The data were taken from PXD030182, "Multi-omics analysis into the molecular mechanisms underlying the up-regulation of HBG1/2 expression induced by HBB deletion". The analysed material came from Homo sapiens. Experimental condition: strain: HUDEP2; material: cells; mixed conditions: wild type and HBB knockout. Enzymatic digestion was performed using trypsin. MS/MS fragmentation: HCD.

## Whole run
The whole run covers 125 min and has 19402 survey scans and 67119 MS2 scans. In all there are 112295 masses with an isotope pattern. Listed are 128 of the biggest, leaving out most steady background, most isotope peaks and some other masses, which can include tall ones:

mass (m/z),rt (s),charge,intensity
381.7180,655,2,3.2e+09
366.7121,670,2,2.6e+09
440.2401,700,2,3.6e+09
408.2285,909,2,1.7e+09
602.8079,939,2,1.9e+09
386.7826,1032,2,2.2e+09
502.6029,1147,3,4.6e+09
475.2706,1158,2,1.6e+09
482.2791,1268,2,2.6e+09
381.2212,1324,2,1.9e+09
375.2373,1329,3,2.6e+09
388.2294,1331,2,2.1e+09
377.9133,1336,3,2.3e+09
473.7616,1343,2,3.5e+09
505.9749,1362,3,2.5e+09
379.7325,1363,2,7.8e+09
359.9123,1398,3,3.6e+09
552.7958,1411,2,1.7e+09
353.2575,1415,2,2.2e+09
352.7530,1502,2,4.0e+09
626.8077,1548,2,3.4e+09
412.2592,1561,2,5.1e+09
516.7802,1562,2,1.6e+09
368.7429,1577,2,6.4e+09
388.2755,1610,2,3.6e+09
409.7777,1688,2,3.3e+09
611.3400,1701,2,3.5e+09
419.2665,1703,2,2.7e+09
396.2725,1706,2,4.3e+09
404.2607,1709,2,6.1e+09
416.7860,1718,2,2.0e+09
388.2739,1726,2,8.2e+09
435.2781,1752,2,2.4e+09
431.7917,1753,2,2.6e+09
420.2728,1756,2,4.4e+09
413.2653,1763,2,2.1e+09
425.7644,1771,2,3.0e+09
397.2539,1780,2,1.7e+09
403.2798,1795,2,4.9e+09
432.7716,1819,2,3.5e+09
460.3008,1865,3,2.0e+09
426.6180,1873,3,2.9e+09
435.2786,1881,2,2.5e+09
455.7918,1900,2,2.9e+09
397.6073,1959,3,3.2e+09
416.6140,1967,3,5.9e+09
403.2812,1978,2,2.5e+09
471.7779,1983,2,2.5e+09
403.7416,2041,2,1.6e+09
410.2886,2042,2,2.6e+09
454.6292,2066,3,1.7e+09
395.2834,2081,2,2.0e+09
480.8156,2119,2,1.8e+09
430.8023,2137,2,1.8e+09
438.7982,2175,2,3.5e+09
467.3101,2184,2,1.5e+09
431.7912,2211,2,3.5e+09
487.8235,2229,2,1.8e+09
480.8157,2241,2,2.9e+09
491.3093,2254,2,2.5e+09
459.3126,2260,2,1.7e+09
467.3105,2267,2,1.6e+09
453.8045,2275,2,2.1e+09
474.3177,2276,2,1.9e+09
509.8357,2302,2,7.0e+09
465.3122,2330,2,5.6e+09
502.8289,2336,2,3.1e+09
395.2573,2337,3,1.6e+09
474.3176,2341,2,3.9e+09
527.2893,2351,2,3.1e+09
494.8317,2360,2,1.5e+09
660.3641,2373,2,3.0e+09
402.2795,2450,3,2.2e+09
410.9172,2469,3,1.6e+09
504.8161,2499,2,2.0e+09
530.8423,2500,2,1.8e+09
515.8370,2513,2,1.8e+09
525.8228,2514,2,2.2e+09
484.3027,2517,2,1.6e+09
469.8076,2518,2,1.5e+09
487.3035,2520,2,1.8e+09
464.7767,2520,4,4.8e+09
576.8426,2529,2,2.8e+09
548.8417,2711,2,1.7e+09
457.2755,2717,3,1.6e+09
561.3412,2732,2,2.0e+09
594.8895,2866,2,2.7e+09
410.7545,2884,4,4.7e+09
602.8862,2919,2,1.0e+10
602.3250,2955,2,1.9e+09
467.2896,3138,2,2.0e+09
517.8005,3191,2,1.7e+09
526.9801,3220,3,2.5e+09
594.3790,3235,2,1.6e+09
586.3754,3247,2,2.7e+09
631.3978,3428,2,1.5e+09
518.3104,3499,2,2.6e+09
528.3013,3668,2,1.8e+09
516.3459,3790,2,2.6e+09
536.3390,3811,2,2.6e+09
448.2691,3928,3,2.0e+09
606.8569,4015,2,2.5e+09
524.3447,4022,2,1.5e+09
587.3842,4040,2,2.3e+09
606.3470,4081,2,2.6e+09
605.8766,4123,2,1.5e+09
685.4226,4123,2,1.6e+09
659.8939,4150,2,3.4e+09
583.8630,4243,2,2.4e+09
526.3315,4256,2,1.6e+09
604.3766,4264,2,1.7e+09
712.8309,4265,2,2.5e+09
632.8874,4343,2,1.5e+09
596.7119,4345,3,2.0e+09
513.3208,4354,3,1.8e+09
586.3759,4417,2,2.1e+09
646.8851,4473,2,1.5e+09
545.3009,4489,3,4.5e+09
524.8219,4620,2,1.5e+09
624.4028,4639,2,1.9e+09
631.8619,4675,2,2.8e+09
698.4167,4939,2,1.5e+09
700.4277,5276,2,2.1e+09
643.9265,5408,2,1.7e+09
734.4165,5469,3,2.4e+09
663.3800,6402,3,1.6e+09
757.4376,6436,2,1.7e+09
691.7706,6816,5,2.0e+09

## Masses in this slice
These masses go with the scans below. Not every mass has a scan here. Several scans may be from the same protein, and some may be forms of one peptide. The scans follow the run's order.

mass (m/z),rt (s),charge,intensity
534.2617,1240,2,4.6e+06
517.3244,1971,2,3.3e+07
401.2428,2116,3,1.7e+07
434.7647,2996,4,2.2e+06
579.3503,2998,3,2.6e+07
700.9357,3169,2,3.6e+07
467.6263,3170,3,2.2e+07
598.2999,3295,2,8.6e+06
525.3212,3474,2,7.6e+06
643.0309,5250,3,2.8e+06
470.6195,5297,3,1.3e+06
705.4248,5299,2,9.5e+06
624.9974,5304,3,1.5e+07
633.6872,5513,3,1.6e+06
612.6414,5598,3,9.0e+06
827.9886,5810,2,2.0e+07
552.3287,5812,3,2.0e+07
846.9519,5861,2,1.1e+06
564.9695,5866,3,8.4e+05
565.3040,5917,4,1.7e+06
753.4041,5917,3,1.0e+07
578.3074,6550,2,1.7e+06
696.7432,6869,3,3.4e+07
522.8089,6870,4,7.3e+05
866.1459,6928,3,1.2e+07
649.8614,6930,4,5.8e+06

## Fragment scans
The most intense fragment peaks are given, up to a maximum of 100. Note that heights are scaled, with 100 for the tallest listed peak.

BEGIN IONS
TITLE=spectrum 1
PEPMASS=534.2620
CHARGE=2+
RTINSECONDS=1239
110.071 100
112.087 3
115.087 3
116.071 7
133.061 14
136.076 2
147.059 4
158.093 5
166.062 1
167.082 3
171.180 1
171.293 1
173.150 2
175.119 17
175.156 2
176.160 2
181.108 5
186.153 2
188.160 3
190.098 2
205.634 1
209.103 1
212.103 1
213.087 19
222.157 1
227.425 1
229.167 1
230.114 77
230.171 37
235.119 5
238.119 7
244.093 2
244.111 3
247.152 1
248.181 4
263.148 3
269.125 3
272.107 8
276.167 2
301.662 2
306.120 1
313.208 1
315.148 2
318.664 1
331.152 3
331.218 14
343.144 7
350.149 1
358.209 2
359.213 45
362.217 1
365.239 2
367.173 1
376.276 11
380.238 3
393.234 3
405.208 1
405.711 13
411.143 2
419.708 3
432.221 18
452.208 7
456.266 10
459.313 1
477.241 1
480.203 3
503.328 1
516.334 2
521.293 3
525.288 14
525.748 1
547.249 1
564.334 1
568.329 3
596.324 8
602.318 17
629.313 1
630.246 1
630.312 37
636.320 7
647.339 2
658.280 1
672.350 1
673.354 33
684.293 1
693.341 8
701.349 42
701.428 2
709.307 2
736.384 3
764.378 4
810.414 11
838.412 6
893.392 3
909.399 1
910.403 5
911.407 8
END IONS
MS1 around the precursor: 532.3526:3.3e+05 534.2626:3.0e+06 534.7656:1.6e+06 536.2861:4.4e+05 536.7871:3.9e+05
Annotation: imm(H) = 110.071 | y1 = 133.061 | AH-CO internal = 181.108 | AH internal = 209.103 | y2-H2O = 212.103 | y2-NH3 = 213.087 | y2 = 230.114 | whole tag = 230.171 | HP internal = 235.119 | PC[+71.0371]-CO internal = 244.111 | PC[+71.0371] internal = 272.107 | a1 = 331.218 | PC[+71.0371]A internal = 343.144 | y3-NH3 = 350.149 | b1 = 359.213 | y3 = 367.173 | b5++ = 419.708 | b2 = 456.266 | PC[+71.0371]AH internal = 480.203 | p-NH3++ = 525.748 | a3 = 602.318 | b3 = 630.312 | a4 = 673.354 | b4 = 701.349 | y6 = 709.307 | a5 = 810.414 | b5 = 838.412
Hits:
  [+229.1629]-EPC[+71.0371]AHPN (60%)

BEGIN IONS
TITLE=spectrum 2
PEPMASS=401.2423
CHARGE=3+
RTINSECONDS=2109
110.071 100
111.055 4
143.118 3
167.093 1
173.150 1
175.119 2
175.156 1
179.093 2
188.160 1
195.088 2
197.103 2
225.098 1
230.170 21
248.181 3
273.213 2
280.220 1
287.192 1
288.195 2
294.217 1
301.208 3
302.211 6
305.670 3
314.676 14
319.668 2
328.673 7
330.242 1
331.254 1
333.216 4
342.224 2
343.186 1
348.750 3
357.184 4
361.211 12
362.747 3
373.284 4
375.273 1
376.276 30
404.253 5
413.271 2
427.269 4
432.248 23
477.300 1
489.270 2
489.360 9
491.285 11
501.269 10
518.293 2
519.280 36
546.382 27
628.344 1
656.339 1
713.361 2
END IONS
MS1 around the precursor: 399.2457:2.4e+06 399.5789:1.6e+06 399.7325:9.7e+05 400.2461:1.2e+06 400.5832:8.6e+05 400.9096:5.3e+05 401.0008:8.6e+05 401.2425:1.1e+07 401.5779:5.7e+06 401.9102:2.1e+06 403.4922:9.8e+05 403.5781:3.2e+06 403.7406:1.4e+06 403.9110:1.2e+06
Annotation: imm(H) = 110.071 | HG-CO internal = 167.093 | HG internal = 195.088 | SH-CO internal = 197.103 | SH internal = 225.098 | whole tag = 230.170 | b4-H2O++ = 319.668 | b4++ = 328.673 | a1 = 333.216 | y4++ = 342.224 | b5++ = 357.184 | b1 = 361.211 | y1 = 376.276 | a2 = 404.253 | b2 = 432.248 | y2 = 489.360 | a3 = 491.285 | b3-H2O = 501.269 | b3 = 519.280 | y3 = 546.382 | a4 = 628.344 | b4 = 656.339 | b5 = 713.361
Hits:
  (+229.16)-MASHGIK(+229.16) (99%)

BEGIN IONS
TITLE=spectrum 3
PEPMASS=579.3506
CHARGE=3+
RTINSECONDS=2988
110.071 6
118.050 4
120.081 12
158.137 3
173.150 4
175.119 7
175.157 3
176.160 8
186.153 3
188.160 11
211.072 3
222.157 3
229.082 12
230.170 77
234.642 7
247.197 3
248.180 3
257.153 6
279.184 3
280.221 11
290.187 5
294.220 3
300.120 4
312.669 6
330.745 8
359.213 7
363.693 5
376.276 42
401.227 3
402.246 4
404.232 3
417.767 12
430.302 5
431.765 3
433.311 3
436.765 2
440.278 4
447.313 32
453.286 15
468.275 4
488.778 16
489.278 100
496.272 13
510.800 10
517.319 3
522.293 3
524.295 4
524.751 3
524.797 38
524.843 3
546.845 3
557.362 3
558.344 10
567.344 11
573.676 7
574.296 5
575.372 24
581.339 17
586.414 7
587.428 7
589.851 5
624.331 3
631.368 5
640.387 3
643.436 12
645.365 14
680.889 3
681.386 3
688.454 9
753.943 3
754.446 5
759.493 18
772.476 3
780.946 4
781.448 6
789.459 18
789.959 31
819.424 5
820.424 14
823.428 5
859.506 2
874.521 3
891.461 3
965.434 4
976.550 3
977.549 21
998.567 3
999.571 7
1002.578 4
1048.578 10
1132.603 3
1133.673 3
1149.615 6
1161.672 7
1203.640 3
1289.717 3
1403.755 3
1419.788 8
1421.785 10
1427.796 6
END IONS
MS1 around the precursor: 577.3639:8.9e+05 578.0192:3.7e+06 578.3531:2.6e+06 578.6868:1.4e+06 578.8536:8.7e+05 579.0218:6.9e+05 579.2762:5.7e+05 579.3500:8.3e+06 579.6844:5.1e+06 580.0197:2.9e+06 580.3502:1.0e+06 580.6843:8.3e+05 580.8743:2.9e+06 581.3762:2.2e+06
Annotation: whole tag = 230.170 | b1++ = 294.220 | y1 = 376.276 | b3++ = 431.765 | y2 = 447.313 | b4++ = 489.278 | b5++ = 524.797 | y3-H2O = 557.362 | y3-NH3 = 558.344 | p-NH3+++ = 573.676 | y3 = 575.372 | b6++ = 581.339 | b1 = 587.428 | b7++ = 645.365 | b8++ = 680.889 | b8++ 13C = 681.386 | y4 = 688.454 | y5 = 759.493 | y6 = 874.521 | b4 = 977.549 | b5 = 1048.578 | a6 = 1133.673 | y8 = 1149.615 | b6 = 1161.672
Hits:
  [+229.1629]-K[+229.1629]TC[+71.0371]DALQAK[+229.1629] (90%)
Another precursor seems to contribute: (+229.16)-EHQFFEDGDVQR, charge 3, m/z 579.28; its peaks: y1 = 175.119 | y3 = 402.246 | b2 = 496.272 | y5 = 574.296 | b3 = 624.331 | y8 = 965.434

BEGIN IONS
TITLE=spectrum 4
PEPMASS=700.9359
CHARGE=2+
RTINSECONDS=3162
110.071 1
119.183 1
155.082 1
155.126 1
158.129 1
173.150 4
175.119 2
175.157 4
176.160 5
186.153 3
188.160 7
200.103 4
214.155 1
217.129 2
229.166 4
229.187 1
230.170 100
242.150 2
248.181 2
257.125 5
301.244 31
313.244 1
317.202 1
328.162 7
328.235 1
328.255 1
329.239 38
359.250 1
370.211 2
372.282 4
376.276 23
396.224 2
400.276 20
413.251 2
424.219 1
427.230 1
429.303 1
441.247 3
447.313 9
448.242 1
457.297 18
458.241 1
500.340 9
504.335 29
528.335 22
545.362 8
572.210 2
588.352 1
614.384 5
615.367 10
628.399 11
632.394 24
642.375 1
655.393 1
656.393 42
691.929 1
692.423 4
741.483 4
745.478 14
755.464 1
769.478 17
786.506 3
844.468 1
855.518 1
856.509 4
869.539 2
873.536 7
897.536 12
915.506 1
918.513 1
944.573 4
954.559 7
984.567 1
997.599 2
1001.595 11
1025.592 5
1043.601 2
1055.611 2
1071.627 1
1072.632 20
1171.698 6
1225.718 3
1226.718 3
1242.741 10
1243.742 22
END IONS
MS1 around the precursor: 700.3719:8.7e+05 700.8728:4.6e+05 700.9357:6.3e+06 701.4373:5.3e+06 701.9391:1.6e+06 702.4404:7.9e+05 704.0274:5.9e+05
Annotation: AQ internal = 200.103 | QI-CO internal = 214.155 | whole tag = 230.170 | QI internal = 242.150 | GAQ internal = 257.125 | a1 = 301.244 | AGAQ internal = 328.162 | b1 = 329.239 | y1-NH3 = 359.250 | QIQ internal = 370.211 | a2 = 372.282 | y1 = 376.276 | b2 = 400.276 | QIQG internal = 427.230 | a3 = 429.303 | AQIQ internal = 441.247 | y2 = 447.313 | b3 = 457.297 | a4 = 500.340 | y3 = 504.335 | b4 = 528.335 | y4-H2O = 614.384 | y4-NH3 = 615.367 | a5 = 628.399 | y4 = 632.394 | b5 = 656.393 | p-H2O++ = 691.929 | p-NH3++ = 692.423 | a6 = 741.483 | y5 = 745.478 | b6 = 769.478 | y6-NH3 = 856.509 | a7 = 869.539 | y6 = 873.536 | b7 = 897.536 | y7 = 944.573 | b8 = 954.559 | y8-NH3 = 984.567 | a9 = 997.599 | y8 = 1001.595 | b9 = 1025.592 | y9-NH3 = 1055.611 | y9 = 1072.632
Hits:
  (+229.16)-VAGAQIQGAK(+229.16) (99%)

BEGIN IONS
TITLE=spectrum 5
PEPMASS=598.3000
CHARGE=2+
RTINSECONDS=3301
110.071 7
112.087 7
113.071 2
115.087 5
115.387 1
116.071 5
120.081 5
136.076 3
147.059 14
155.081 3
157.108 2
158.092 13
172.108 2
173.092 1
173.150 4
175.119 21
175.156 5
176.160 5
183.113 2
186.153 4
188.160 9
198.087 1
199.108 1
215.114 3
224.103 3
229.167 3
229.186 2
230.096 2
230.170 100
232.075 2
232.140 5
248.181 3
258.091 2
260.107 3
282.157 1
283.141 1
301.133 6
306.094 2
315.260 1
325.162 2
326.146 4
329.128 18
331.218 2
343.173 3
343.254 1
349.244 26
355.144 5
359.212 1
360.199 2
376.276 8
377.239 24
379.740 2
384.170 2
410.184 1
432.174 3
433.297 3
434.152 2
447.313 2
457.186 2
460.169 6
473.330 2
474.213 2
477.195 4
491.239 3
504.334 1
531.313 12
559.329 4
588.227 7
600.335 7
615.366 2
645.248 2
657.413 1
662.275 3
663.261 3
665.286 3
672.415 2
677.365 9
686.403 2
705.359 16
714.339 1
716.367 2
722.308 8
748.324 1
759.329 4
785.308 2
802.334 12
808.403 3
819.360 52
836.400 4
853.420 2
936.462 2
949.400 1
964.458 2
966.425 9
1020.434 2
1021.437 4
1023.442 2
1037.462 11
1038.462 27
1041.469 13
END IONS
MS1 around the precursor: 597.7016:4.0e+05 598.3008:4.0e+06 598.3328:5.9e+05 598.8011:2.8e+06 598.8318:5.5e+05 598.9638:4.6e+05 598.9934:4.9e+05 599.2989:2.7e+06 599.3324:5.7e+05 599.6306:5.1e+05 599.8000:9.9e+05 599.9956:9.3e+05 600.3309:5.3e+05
Annotation: imm(R-NH3) = 112.087 | imm(F) = 120.081 | y1-H2O = 157.108 | y1-NH3 = 158.092 | y1 = 175.119 | y2-NH3 = 215.114 | whole tag = 230.170 | y2 = 232.140 | PGC[+71.0371] internal = 329.128 | y3-NH3 = 343.173 | a1 = 349.244 | y3 = 360.199 | b1 = 377.239 | y7++ = 410.184 | C[+71.0371]MQ internal = 434.152 | PGC[+71.0371]M internal = 460.169 | y4-NH3 = 474.213 | y4 = 491.239 | b3 = 531.313 | PGC[+71.0371]MQ internal = 588.227 | PGC[+71.0371]MQG internal = 645.248 | y5 = 665.286 | a4 = 677.365 | b4 = 705.359 | y6 = 722.308 | y7-NH3 = 802.334 | a5 = 808.403 | y7 = 819.360 | b5 = 836.400 | a6 = 936.462 | b6 = 964.458
Hits:
  [+229.1629]-FPGC[+71.0371]MQGR (90%)

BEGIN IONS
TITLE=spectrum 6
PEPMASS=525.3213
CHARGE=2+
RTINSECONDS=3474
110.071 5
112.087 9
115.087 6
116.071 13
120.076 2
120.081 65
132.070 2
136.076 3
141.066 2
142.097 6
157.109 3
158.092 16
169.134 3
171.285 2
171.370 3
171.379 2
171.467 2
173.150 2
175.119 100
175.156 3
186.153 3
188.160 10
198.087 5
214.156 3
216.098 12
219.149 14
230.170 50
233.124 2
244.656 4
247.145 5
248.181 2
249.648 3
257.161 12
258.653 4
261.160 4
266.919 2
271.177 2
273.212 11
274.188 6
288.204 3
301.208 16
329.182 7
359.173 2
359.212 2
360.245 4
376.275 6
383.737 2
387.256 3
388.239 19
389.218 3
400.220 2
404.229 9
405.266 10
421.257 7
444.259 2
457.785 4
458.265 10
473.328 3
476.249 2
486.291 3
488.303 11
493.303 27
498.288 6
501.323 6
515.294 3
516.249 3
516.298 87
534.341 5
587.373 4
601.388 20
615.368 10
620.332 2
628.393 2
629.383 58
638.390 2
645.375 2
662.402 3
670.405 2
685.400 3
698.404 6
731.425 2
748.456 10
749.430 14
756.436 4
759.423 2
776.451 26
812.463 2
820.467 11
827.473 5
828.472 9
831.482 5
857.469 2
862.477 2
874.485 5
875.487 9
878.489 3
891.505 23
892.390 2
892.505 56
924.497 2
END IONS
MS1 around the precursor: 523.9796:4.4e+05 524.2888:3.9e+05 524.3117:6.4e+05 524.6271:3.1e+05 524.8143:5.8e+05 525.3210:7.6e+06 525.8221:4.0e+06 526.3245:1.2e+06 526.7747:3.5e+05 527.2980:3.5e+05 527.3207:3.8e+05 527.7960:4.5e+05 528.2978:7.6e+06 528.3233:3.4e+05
Annotation: imm(R-NH3) = 112.087 | imm(F) = 120.081 | y1-H2O = 157.109 | y1-NH3 = 158.092 | y1 = 175.119 | SQ-H2O internal = 198.087 | SQ internal = 216.098 | FV-CO internal = 219.149 | whole tag = 230.170 | FV internal = 247.145 | y2-NH3 = 257.161 | LF internal = 261.160 | a1 = 273.212 | y2 = 274.188 | b1 = 301.208 | SQL internal = 329.182 | a2 = 360.245 | b2 = 388.239 | QLF internal = 389.218 | y3-NH3 = 404.229 | y3 = 421.257 | SQLF internal = 476.249 | a3 = 488.303 | b3-H2O = 498.288 | b3 = 516.298 | y4 = 534.341 | a4 = 601.388 | b4 = 629.383 | y5-NH3 = 645.375 | y5 = 662.402 | y6-H2O = 731.425 | a5 = 748.456 | y6 = 749.430 | b5-NH3 = 759.423 | b5 = 776.451
Hits:
  (+229.16)-ASQLFVR (99%)

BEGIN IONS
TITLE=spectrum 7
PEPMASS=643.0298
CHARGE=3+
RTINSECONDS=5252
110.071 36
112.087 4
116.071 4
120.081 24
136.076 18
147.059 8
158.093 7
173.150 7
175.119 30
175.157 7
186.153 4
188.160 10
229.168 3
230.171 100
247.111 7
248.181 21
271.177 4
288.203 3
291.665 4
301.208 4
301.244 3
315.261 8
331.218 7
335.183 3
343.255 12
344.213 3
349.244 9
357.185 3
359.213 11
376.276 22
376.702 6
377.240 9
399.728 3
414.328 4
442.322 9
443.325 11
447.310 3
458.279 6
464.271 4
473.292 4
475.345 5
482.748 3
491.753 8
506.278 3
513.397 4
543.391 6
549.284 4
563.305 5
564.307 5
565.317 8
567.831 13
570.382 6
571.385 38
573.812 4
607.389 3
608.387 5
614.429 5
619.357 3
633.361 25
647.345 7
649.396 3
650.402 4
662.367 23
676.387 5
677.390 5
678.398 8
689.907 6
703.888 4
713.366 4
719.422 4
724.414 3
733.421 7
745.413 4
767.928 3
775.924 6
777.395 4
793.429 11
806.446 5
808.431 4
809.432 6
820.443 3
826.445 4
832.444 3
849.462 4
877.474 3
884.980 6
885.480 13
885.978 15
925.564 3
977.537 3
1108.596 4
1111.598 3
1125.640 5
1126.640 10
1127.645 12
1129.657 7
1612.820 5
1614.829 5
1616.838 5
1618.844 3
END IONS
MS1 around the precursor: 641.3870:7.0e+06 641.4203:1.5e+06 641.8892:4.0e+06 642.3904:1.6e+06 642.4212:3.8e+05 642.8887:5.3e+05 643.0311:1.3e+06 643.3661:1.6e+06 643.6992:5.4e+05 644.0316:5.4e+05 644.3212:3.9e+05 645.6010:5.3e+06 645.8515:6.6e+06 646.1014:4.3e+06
Annotation: imm(R-NH3) = 112.087 | imm(F) = 120.081 | y1-NH3 = 158.093 | y1 = 175.119 | whole tag = 230.171 | y2-NH3 = 271.177 | y2 = 288.203 | a1 = 349.244 | b1 = 377.240 | b2 = 464.271 | y4 = 549.284 | b3 = 565.317 | y7++ = 567.831 | b7++ = 633.361 | y5 = 662.367 | b4 = 678.398 | b8++ = 689.907 | b9-H2O++ = 724.414 | b9++ = 733.421 | y11++ = 775.924 | y6 = 777.395 | b5 = 793.429 | b10++ = 820.443
Hits:
  [+229.1629]-FSTLDK[+229.1629]DISC[+71.0371]LR (90%)

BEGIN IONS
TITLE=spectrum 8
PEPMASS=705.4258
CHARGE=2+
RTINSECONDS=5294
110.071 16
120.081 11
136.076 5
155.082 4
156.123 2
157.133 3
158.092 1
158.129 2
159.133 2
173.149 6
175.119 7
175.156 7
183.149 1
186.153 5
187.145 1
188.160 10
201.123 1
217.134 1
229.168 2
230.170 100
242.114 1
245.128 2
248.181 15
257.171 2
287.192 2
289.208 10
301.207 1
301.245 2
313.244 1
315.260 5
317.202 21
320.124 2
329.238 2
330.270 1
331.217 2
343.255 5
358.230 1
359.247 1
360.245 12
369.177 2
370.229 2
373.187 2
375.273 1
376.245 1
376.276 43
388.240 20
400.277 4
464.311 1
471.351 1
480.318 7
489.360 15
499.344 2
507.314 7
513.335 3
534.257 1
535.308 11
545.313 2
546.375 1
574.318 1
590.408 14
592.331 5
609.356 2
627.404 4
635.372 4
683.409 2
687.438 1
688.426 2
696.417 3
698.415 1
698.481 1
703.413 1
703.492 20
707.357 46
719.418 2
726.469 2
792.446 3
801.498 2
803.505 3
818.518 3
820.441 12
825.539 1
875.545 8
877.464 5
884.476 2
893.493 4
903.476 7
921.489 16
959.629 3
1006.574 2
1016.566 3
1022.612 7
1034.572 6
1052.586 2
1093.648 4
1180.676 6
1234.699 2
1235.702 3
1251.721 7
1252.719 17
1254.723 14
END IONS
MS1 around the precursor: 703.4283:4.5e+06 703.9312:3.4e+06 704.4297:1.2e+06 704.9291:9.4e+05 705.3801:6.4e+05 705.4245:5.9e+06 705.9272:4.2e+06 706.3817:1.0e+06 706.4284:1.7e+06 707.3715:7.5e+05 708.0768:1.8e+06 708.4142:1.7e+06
Annotation: imm(F) = 120.081 | whole tag = 230.170 | a1 = 289.208 | b1 = 317.202 | FGD internal = 320.124 | y1-NH3 = 359.247 | a2 = 360.245 | b2-H2O = 370.229 | y1 = 376.276 | b2 = 388.240 | y2-H2O = 471.351 | y2 = 489.360 | a3 = 507.314 | b3 = 535.308 | b4-H2O = 574.318 | y3 = 590.408 | b4 = 592.331 | p-H2O++ = 696.417 | y4 = 703.492 | b5 = 707.357 | a6 = 792.446 | y5-NH3 = 801.498 | y5 = 818.518 | b6 = 820.441 | y6 = 875.545 | a7 = 893.493 | b7-H2O = 903.476 | b7 = 921.489 | a8 = 1006.574 | b8-H2O = 1016.566 | y7 = 1022.612 | b8 = 1034.572 | y8 = 1093.648
Hits:
  (+229.16)-SAFGDLTIK(+229.16) (99%)

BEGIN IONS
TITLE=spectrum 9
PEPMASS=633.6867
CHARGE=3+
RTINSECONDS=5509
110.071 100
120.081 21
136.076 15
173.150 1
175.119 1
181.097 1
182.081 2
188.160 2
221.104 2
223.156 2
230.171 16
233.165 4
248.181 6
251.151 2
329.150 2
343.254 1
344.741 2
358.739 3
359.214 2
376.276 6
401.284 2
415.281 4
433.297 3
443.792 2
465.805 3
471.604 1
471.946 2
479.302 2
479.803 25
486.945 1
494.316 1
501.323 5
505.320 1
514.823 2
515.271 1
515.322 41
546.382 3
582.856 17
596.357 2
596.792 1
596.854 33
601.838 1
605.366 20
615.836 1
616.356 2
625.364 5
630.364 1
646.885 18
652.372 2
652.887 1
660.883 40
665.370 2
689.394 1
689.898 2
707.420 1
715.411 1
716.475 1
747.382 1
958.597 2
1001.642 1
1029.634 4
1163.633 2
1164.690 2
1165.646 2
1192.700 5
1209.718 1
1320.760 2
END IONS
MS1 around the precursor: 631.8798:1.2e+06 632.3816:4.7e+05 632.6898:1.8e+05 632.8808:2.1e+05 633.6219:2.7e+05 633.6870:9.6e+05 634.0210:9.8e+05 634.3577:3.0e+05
Annotation: imm(H) = 110.071 | imm(F) = 120.081 | imm(Y) = 136.076 | y1 = 182.081 | HL-CO internal = 223.156 | whole tag = 230.171 | HL internal = 251.151 | y2 = 329.150 | b2++ = 358.739 | b1 = 359.214 | b3++ = 415.281 | b4++ = 479.803 | b5++ = 515.322 | b6++ = 596.854 | b7-NH3++ = 652.372 | b7++ = 660.883 | b2 = 716.475 | b4 = 958.597 | a5 = 1001.642 | b5 = 1029.634 | b6 = 1192.700 | b7 = 1320.760
Hits:
  (+229.16)-EK(+229.16)LEAYQHLFY (99%)

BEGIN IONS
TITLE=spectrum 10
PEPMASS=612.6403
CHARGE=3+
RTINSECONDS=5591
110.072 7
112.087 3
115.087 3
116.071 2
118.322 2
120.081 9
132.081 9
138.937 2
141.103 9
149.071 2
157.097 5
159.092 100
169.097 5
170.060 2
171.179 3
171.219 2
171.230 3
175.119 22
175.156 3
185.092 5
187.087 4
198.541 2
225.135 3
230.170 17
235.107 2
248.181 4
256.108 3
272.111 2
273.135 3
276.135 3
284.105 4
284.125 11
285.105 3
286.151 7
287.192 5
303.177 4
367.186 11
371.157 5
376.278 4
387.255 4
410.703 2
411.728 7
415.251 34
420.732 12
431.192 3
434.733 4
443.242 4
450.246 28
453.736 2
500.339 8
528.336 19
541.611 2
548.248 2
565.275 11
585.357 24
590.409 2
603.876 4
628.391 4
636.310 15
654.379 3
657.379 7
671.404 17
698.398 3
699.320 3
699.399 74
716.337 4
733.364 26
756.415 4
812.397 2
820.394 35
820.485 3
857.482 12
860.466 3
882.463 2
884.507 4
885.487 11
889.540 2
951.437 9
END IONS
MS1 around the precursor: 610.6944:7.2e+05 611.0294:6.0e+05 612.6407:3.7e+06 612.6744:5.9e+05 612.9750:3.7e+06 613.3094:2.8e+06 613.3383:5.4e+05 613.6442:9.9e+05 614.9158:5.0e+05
Annotation: imm(R-NH3) = 112.087 | imm(F) = 120.081 | PA-CO internal = 141.103 | SP-CO internal = 157.097 | imm(W) = 159.092 | PA internal = 169.097 | y1 = 175.119 | SP internal = 185.092 | whole tag = 230.170 | FQ internal = 276.135 | PAD internal = 284.125 | y2-NH3 = 286.151 | b1 = 287.192 | y2 = 303.177 | y6++ = 367.186 | SPAD internal = 371.157 | a2 = 387.255 | y7++ = 410.703 | b2 = 415.251 | PADF internal = 431.192 | y3 = 450.246 | a3 = 500.339 | b3 = 528.336 | y4-NH3 = 548.248 | y4 = 565.275 | b4 = 585.357 | y5 = 636.310 | a5 = 671.404 | b5 = 699.399 | y6-NH3 = 716.337 | y6 = 733.364 | y7 = 820.394 | a6 = 857.482 | b6 = 885.487 | y8 = 951.437
Hits:
  (+229.16)-GQLGNWMSPADFQR (99%)

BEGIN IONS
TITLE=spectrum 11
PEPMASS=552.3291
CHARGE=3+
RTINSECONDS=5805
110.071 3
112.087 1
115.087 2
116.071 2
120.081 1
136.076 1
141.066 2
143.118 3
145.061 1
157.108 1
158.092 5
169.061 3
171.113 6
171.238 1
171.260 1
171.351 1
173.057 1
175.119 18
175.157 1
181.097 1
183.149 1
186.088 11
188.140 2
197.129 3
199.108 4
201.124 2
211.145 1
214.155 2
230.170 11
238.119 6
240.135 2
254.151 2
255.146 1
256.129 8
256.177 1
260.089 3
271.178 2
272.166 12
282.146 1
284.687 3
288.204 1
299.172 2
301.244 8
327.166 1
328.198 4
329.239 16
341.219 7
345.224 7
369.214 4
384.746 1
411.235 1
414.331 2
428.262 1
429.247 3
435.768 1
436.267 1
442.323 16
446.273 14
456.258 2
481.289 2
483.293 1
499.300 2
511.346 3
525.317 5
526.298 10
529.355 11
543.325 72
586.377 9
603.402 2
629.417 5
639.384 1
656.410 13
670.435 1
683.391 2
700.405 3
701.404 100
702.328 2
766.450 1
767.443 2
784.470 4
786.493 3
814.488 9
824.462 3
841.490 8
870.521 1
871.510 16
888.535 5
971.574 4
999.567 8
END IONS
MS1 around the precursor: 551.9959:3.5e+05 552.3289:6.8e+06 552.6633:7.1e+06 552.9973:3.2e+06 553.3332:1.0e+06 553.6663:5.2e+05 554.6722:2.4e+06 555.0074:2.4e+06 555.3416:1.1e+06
Annotation: imm(R-NH3) = 112.087 | LG-CO internal = 143.118 | SG internal = 145.061 | y1-H2O = 157.108 | y1-NH3 = 158.092 | LG internal = 171.113 | GD internal = 173.057 | y1 = 175.119 | PT-H2O internal = 181.097 | LP-CO internal = 183.149 | GQ internal = 186.088 | PT internal = 199.108 | LS internal = 201.124 | LP internal = 211.145 | whole tag = 230.170 | PTG-H2O internal = 238.119 | PTG internal = 256.129 | SGD internal = 260.089 | y2-NH3 = 271.178 | y5++ = 272.166 | y2 = 288.204 | LGQ internal = 299.172 | a1 = 301.244 | y3-NH3 = 328.198 | b1 = 329.239 | y3 = 345.224 | LPTG internal = 369.214 | a2 = 414.331 | y4-H2O = 428.262 | y4-NH3 = 429.247 | b2 = 442.323 | y4 = 446.273 | b3-H2O = 511.346 | y5-H2O = 525.317 | y5-NH3 = 526.298 | b3 = 529.355 | y5 = 543.325 | b4 = 586.377 | y6-NH3 = 639.384 | y6 = 656.410 | b5-H2O = 683.391 | b5 = 701.404 | y7-NH3 = 767.443 | y7 = 784.470 | a6 = 786.493 | b6 = 814.488 | y8-NH3 = 824.462 | y8 = 841.490 | b7 = 871.510 | a8 = 971.574 | b8 = 999.567
Hits:
  (+229.16)-VLSGDLGQLPTGIR (99%)

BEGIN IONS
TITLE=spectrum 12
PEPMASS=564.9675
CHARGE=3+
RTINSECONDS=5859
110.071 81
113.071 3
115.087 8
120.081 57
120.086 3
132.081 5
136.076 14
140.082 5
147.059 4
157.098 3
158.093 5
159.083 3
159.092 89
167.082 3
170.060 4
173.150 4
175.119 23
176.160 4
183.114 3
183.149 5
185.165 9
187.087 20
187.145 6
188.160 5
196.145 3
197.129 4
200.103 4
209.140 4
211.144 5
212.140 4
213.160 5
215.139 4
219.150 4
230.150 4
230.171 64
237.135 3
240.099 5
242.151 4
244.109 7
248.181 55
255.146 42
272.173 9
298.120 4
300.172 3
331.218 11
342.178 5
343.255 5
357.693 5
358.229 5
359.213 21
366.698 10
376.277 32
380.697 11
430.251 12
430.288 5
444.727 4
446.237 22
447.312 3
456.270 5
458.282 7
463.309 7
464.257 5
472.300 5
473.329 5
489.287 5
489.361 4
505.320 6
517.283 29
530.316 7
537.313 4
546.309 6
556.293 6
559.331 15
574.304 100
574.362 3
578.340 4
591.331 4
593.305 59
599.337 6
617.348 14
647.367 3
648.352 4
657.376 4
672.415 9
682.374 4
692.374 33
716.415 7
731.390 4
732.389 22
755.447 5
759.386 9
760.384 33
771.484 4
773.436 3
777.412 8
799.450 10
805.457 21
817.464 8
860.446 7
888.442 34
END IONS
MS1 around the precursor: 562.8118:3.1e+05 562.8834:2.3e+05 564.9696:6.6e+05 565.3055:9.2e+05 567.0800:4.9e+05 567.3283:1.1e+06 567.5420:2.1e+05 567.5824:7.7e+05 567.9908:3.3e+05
Annotation: imm(F) = 120.081 | y1-NH3 = 158.093 | imm(W) = 159.092 | y1 = 175.119 | LV-CO internal = 185.165 | LV internal = 213.160 | whole tag = 230.171 | QL internal = 242.151 | GW internal = 244.109 | y2-NH3 = 255.146 | y2 = 272.173 | a1 = 331.218 | y3-NH3 = 342.178 | b1 = 359.213 | b2 = 430.251 | y4 = 446.237 | a3 = 489.287 | b3 = 517.283 | a4 = 546.309 | b4-H2O = 556.293 | b4 = 574.304 | y5 = 593.305 | y6 = 692.374 | a5 = 732.389 | b5 = 760.384 | y7 = 805.457 | a6 = 860.446 | b6 = 888.442
Hits:
  (+229.16)-EASGWQLVFSSPR (99%)

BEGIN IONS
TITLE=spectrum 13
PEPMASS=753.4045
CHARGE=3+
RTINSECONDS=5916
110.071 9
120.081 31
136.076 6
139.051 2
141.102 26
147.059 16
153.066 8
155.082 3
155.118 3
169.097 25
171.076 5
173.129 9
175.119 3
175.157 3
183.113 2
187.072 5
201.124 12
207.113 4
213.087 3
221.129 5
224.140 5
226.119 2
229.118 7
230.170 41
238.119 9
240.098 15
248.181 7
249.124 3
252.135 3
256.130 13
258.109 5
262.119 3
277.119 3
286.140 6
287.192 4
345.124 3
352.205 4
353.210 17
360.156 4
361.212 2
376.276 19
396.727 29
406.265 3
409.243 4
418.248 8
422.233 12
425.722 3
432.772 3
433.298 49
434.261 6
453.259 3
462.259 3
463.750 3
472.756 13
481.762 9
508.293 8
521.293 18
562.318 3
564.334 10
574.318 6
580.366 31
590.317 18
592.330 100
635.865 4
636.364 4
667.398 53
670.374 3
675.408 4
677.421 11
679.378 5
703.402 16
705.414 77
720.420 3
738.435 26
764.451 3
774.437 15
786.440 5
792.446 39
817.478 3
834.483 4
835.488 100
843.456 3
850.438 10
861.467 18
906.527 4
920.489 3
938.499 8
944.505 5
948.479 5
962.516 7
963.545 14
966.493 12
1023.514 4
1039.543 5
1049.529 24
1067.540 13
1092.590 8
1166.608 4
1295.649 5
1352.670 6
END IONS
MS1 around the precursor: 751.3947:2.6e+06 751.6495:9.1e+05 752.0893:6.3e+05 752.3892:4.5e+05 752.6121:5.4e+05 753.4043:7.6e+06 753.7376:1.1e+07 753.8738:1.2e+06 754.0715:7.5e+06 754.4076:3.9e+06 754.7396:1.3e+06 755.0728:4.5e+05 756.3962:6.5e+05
Annotation: imm(F) = 120.081 | AP-CO internal = 141.102 | AP internal = 169.097 | IS-CO internal = 173.129 | IS-H2O internal = 183.113 | EG internal = 187.072 | IS internal = 201.124 | GAP internal = 226.119 | VE internal = 229.118 | whole tag = 230.170 | PAS-H2O internal = 238.119 | EGA-H2O internal = 240.098 | PAS internal = 256.130 | EGA internal = 258.109 | VEG internal = 286.140 | b1 = 287.192 | y5-NH3++ = 361.212 | y1 = 376.276 | a2 = 406.265 | y6-H2O++ = 409.243 | y6++ = 418.248 | y2 = 433.298 | b2 = 434.261 | b3 = 521.293 | a4 = 564.334 | b4-H2O = 574.318 | y3 = 580.366 | b4 = 592.330 | y4 = 667.398 | a5 = 677.421 | b5 = 705.414 | y5-H2O = 720.420 | y5 = 738.435 | a6 = 764.451 | b6-H2O = 774.437 | b6 = 792.446 | y6-H2O = 817.478 | y6 = 835.488 | y7 = 906.527 | a7 = 938.499 | b7-H2O = 948.479 | y8 = 963.545 | b7 = 966.493 | a8 = 1039.543 | b8-H2O = 1049.529 | b8 = 1067.540 | y9 = 1092.590 | b9 = 1166.608 | b10 = 1295.649 | b11 = 1352.670
Hits:
  [+229.1629]-GFSAISC[+71.0371]TVEGAPASFGK[+229.1629] (90%)

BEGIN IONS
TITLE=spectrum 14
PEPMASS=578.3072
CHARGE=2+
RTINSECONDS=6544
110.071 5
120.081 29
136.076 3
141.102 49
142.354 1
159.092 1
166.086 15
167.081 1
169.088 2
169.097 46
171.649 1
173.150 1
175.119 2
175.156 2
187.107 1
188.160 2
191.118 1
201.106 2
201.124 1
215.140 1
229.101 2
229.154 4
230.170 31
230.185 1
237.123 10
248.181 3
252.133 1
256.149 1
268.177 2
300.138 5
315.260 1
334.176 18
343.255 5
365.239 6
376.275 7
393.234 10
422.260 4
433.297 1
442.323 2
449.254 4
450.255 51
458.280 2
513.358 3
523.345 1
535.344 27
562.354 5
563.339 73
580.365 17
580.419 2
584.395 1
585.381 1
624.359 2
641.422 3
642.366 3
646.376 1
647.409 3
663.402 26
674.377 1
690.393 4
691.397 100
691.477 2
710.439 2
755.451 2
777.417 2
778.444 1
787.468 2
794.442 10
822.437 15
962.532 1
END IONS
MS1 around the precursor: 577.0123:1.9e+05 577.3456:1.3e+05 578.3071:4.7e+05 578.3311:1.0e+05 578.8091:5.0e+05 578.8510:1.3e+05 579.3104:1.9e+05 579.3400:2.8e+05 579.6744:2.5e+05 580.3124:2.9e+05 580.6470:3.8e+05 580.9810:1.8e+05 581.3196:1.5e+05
Annotation: imm(F) = 120.081 | imm(Y) = 136.076 | PA-CO internal = 141.102 | y1 = 166.086 | PA internal = 169.097 | MP-CO internal = 201.106 | MP internal = 229.101 | whole tag = 230.170 | y2 = 237.123 | MPA internal = 300.138 | y3 = 334.176 | a1 = 365.239 | b1 = 393.234 | a2 = 422.260 | b2 = 450.255 | a3 = 535.344 | b3 = 563.339 | a4 = 663.402 | b4-NH3 = 674.377 | b4 = 691.397 | a5 = 794.442 | b5 = 822.437
Hits:
  (+229.16)-YGIQMPAF (99%)

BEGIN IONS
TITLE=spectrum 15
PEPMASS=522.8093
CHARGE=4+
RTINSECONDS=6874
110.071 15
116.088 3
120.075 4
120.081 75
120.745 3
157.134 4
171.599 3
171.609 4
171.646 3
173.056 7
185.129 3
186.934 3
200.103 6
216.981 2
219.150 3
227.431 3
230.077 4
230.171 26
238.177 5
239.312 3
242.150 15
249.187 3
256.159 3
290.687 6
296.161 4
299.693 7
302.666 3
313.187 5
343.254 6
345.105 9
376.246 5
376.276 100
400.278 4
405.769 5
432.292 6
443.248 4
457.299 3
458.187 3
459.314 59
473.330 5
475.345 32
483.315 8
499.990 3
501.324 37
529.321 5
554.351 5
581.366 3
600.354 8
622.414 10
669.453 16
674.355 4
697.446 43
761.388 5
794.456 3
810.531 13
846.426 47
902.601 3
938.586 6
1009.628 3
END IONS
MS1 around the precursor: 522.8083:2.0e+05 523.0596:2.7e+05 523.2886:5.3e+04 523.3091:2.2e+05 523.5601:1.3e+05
Annotation: imm(F) = 120.081 | AL-CO internal = 157.134 | GD internal = 173.056 | AL internal = 185.129 | QA internal = 200.103 | GDG internal = 230.077 | whole tag = 230.171 | y2++ = 238.177 | LQ internal = 242.150 | LQA internal = 313.187 | b1 = 343.254 | GDGD internal = 345.105 | y1 = 376.276 | b2 = 400.278 | a3 = 473.330 | y2 = 475.345 | b3-H2O = 483.315 | b3 = 501.324 | y3 = 622.414 | a5 = 669.453 | b5 = 697.446 | y5 = 794.456 | b6 = 810.531 | b7 = 938.586 | b8 = 1009.628
Hits:
  (+229.16)-LGTPVLQALGDGDFVK(+229.16) (99%)

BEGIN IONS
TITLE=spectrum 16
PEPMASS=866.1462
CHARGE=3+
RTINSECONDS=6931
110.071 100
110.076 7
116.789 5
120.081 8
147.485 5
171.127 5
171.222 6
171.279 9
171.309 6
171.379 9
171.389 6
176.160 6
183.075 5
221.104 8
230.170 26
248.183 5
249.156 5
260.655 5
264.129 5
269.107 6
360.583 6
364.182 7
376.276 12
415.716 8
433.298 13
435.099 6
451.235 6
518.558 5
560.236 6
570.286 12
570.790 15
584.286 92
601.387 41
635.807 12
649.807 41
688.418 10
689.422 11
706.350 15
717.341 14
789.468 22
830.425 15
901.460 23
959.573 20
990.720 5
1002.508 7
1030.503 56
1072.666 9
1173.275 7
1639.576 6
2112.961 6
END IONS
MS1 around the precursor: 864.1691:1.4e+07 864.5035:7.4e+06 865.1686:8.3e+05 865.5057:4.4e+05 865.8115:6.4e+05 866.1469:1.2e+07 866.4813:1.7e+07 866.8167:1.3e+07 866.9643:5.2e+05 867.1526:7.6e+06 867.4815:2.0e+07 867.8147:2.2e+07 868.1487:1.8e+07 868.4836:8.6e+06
Annotation: imm(H) = 110.071 | whole tag = 230.170 | HM internal = 269.107 | y1 = 376.276 | y2 = 433.298 | b8++ = 584.286 | y4 = 601.387 | b9++ = 649.807 | y5 = 688.418 | b10++ = 706.350 | b4 = 717.341 | y6 = 789.468 | b5 = 830.425 | b6 = 901.460 | y8 = 959.573 | a7 = 1002.508 | b7 = 1030.503 | y9 = 1072.666
Hits:
  (+229.16)-DEGWLAEHMLILGITSPAGK(+229.16) (99%)

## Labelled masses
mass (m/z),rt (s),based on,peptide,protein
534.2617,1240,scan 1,[+229.1629]-EPC[+71.0371]AHPN (uncertain),"PCK2 (or a close relative), if the peptide is right"
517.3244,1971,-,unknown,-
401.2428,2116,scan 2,(+229.16)-MASHGIK(+229.16),CPQ
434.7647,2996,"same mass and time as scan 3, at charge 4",[+229.1629]-K[+229.1629]TC[+71.0371]DALQAK[+229.1629],NNT
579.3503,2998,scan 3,[+229.1629]-K[+229.1629]TC[+71.0371]DALQAK[+229.1629],NNT
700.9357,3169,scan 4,(+229.16)-VAGAQIQGAK(+229.16),NNT
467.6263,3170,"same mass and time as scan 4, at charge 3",(+229.16)-VAGAQIQGAK(+229.16),NNT
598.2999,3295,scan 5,[+229.1629]-FPGC[+71.0371]MQGR,PCK2
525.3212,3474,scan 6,(+229.16)-ASQLFVR,SHKBP1
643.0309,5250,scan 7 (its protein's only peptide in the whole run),[+229.1629]-FSTLDK[+229.1629]DISC[+71.0371]LR,GBGT1 (rests on one peptide)
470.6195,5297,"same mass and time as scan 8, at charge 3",(+229.16)-SAFGDLTIK(+229.16),MVB12A
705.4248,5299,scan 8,(+229.16)-SAFGDLTIK(+229.16),MVB12A
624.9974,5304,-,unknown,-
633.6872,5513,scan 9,(+229.16)-EK(+229.16)LEAYQHLFY,IQGAP1
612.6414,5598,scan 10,(+229.16)-GQLGNWMSPADFQR,PCK2
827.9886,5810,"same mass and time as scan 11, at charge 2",(+229.16)-VLSGDLGQLPTGIR,PCK2
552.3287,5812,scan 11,(+229.16)-VLSGDLGQLPTGIR,PCK2
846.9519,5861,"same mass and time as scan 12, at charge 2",(+229.16)-EASGWQLVFSSPR,SHKBP1
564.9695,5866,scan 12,(+229.16)-EASGWQLVFSSPR,SHKBP1
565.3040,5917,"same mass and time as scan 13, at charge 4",[+229.1629]-GFSAISC[+71.0371]TVEGAPASFGK[+229.1629],MVB12A
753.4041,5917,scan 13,[+229.1629]-GFSAISC[+71.0371]TVEGAPASFGK[+229.1629],MVB12A
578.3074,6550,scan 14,(+229.16)-YGIQMPAF,IQGAP1
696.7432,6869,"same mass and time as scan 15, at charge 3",(+229.16)-LGTPVLQALGDGDFVK(+229.16),PCK2
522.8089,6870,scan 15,(+229.16)-LGTPVLQALGDGDFVK(+229.16),PCK2
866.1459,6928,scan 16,(+229.16)-DEGWLAEHMLILGITSPAGK(+229.16),PCK2
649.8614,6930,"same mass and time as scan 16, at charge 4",(+229.16)-DEGWLAEHMLILGITSPAGK(+229.16),PCK2

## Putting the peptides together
- Scans 3 and 4: 2 peptides of NAD(P) transhydrogenase, mitochondrial (NNT, Q13423). These scans cover residues 108-117 and 1071-1079 of its 1086 residues.
- Scans 5, 10, 11, 15 and 16: 5 peptides of Phosphoenolpyruvate carboxykinase [GTP], mitochondrial (PCK2, Q16822). These scans cover residues 32-45, 129-142, 148-155, 194-209 and 275-294 of its 640 residues. Scan 1 may belong here too.
- Scans 6 and 12: 2 peptides of SH3KBP1-binding protein 1 (SHKBP1, Q8TBC3). These scans cover residues 221-233 and 517-523 of its 707 residues.
- Scans 8 and 13: 2 peptides of Multivesicular body subunit 12A (MVB12A, Q96EY5). These scans cover residues 27-44 and 237-245 of its 273 residues.
- Scans 9 and 14: 2 peptides of Ras GTPase-activating-like protein IQGAP1 (IQGAP1, P46940). These scans cover residues 192-199 and 967-977 of its 1657 residues.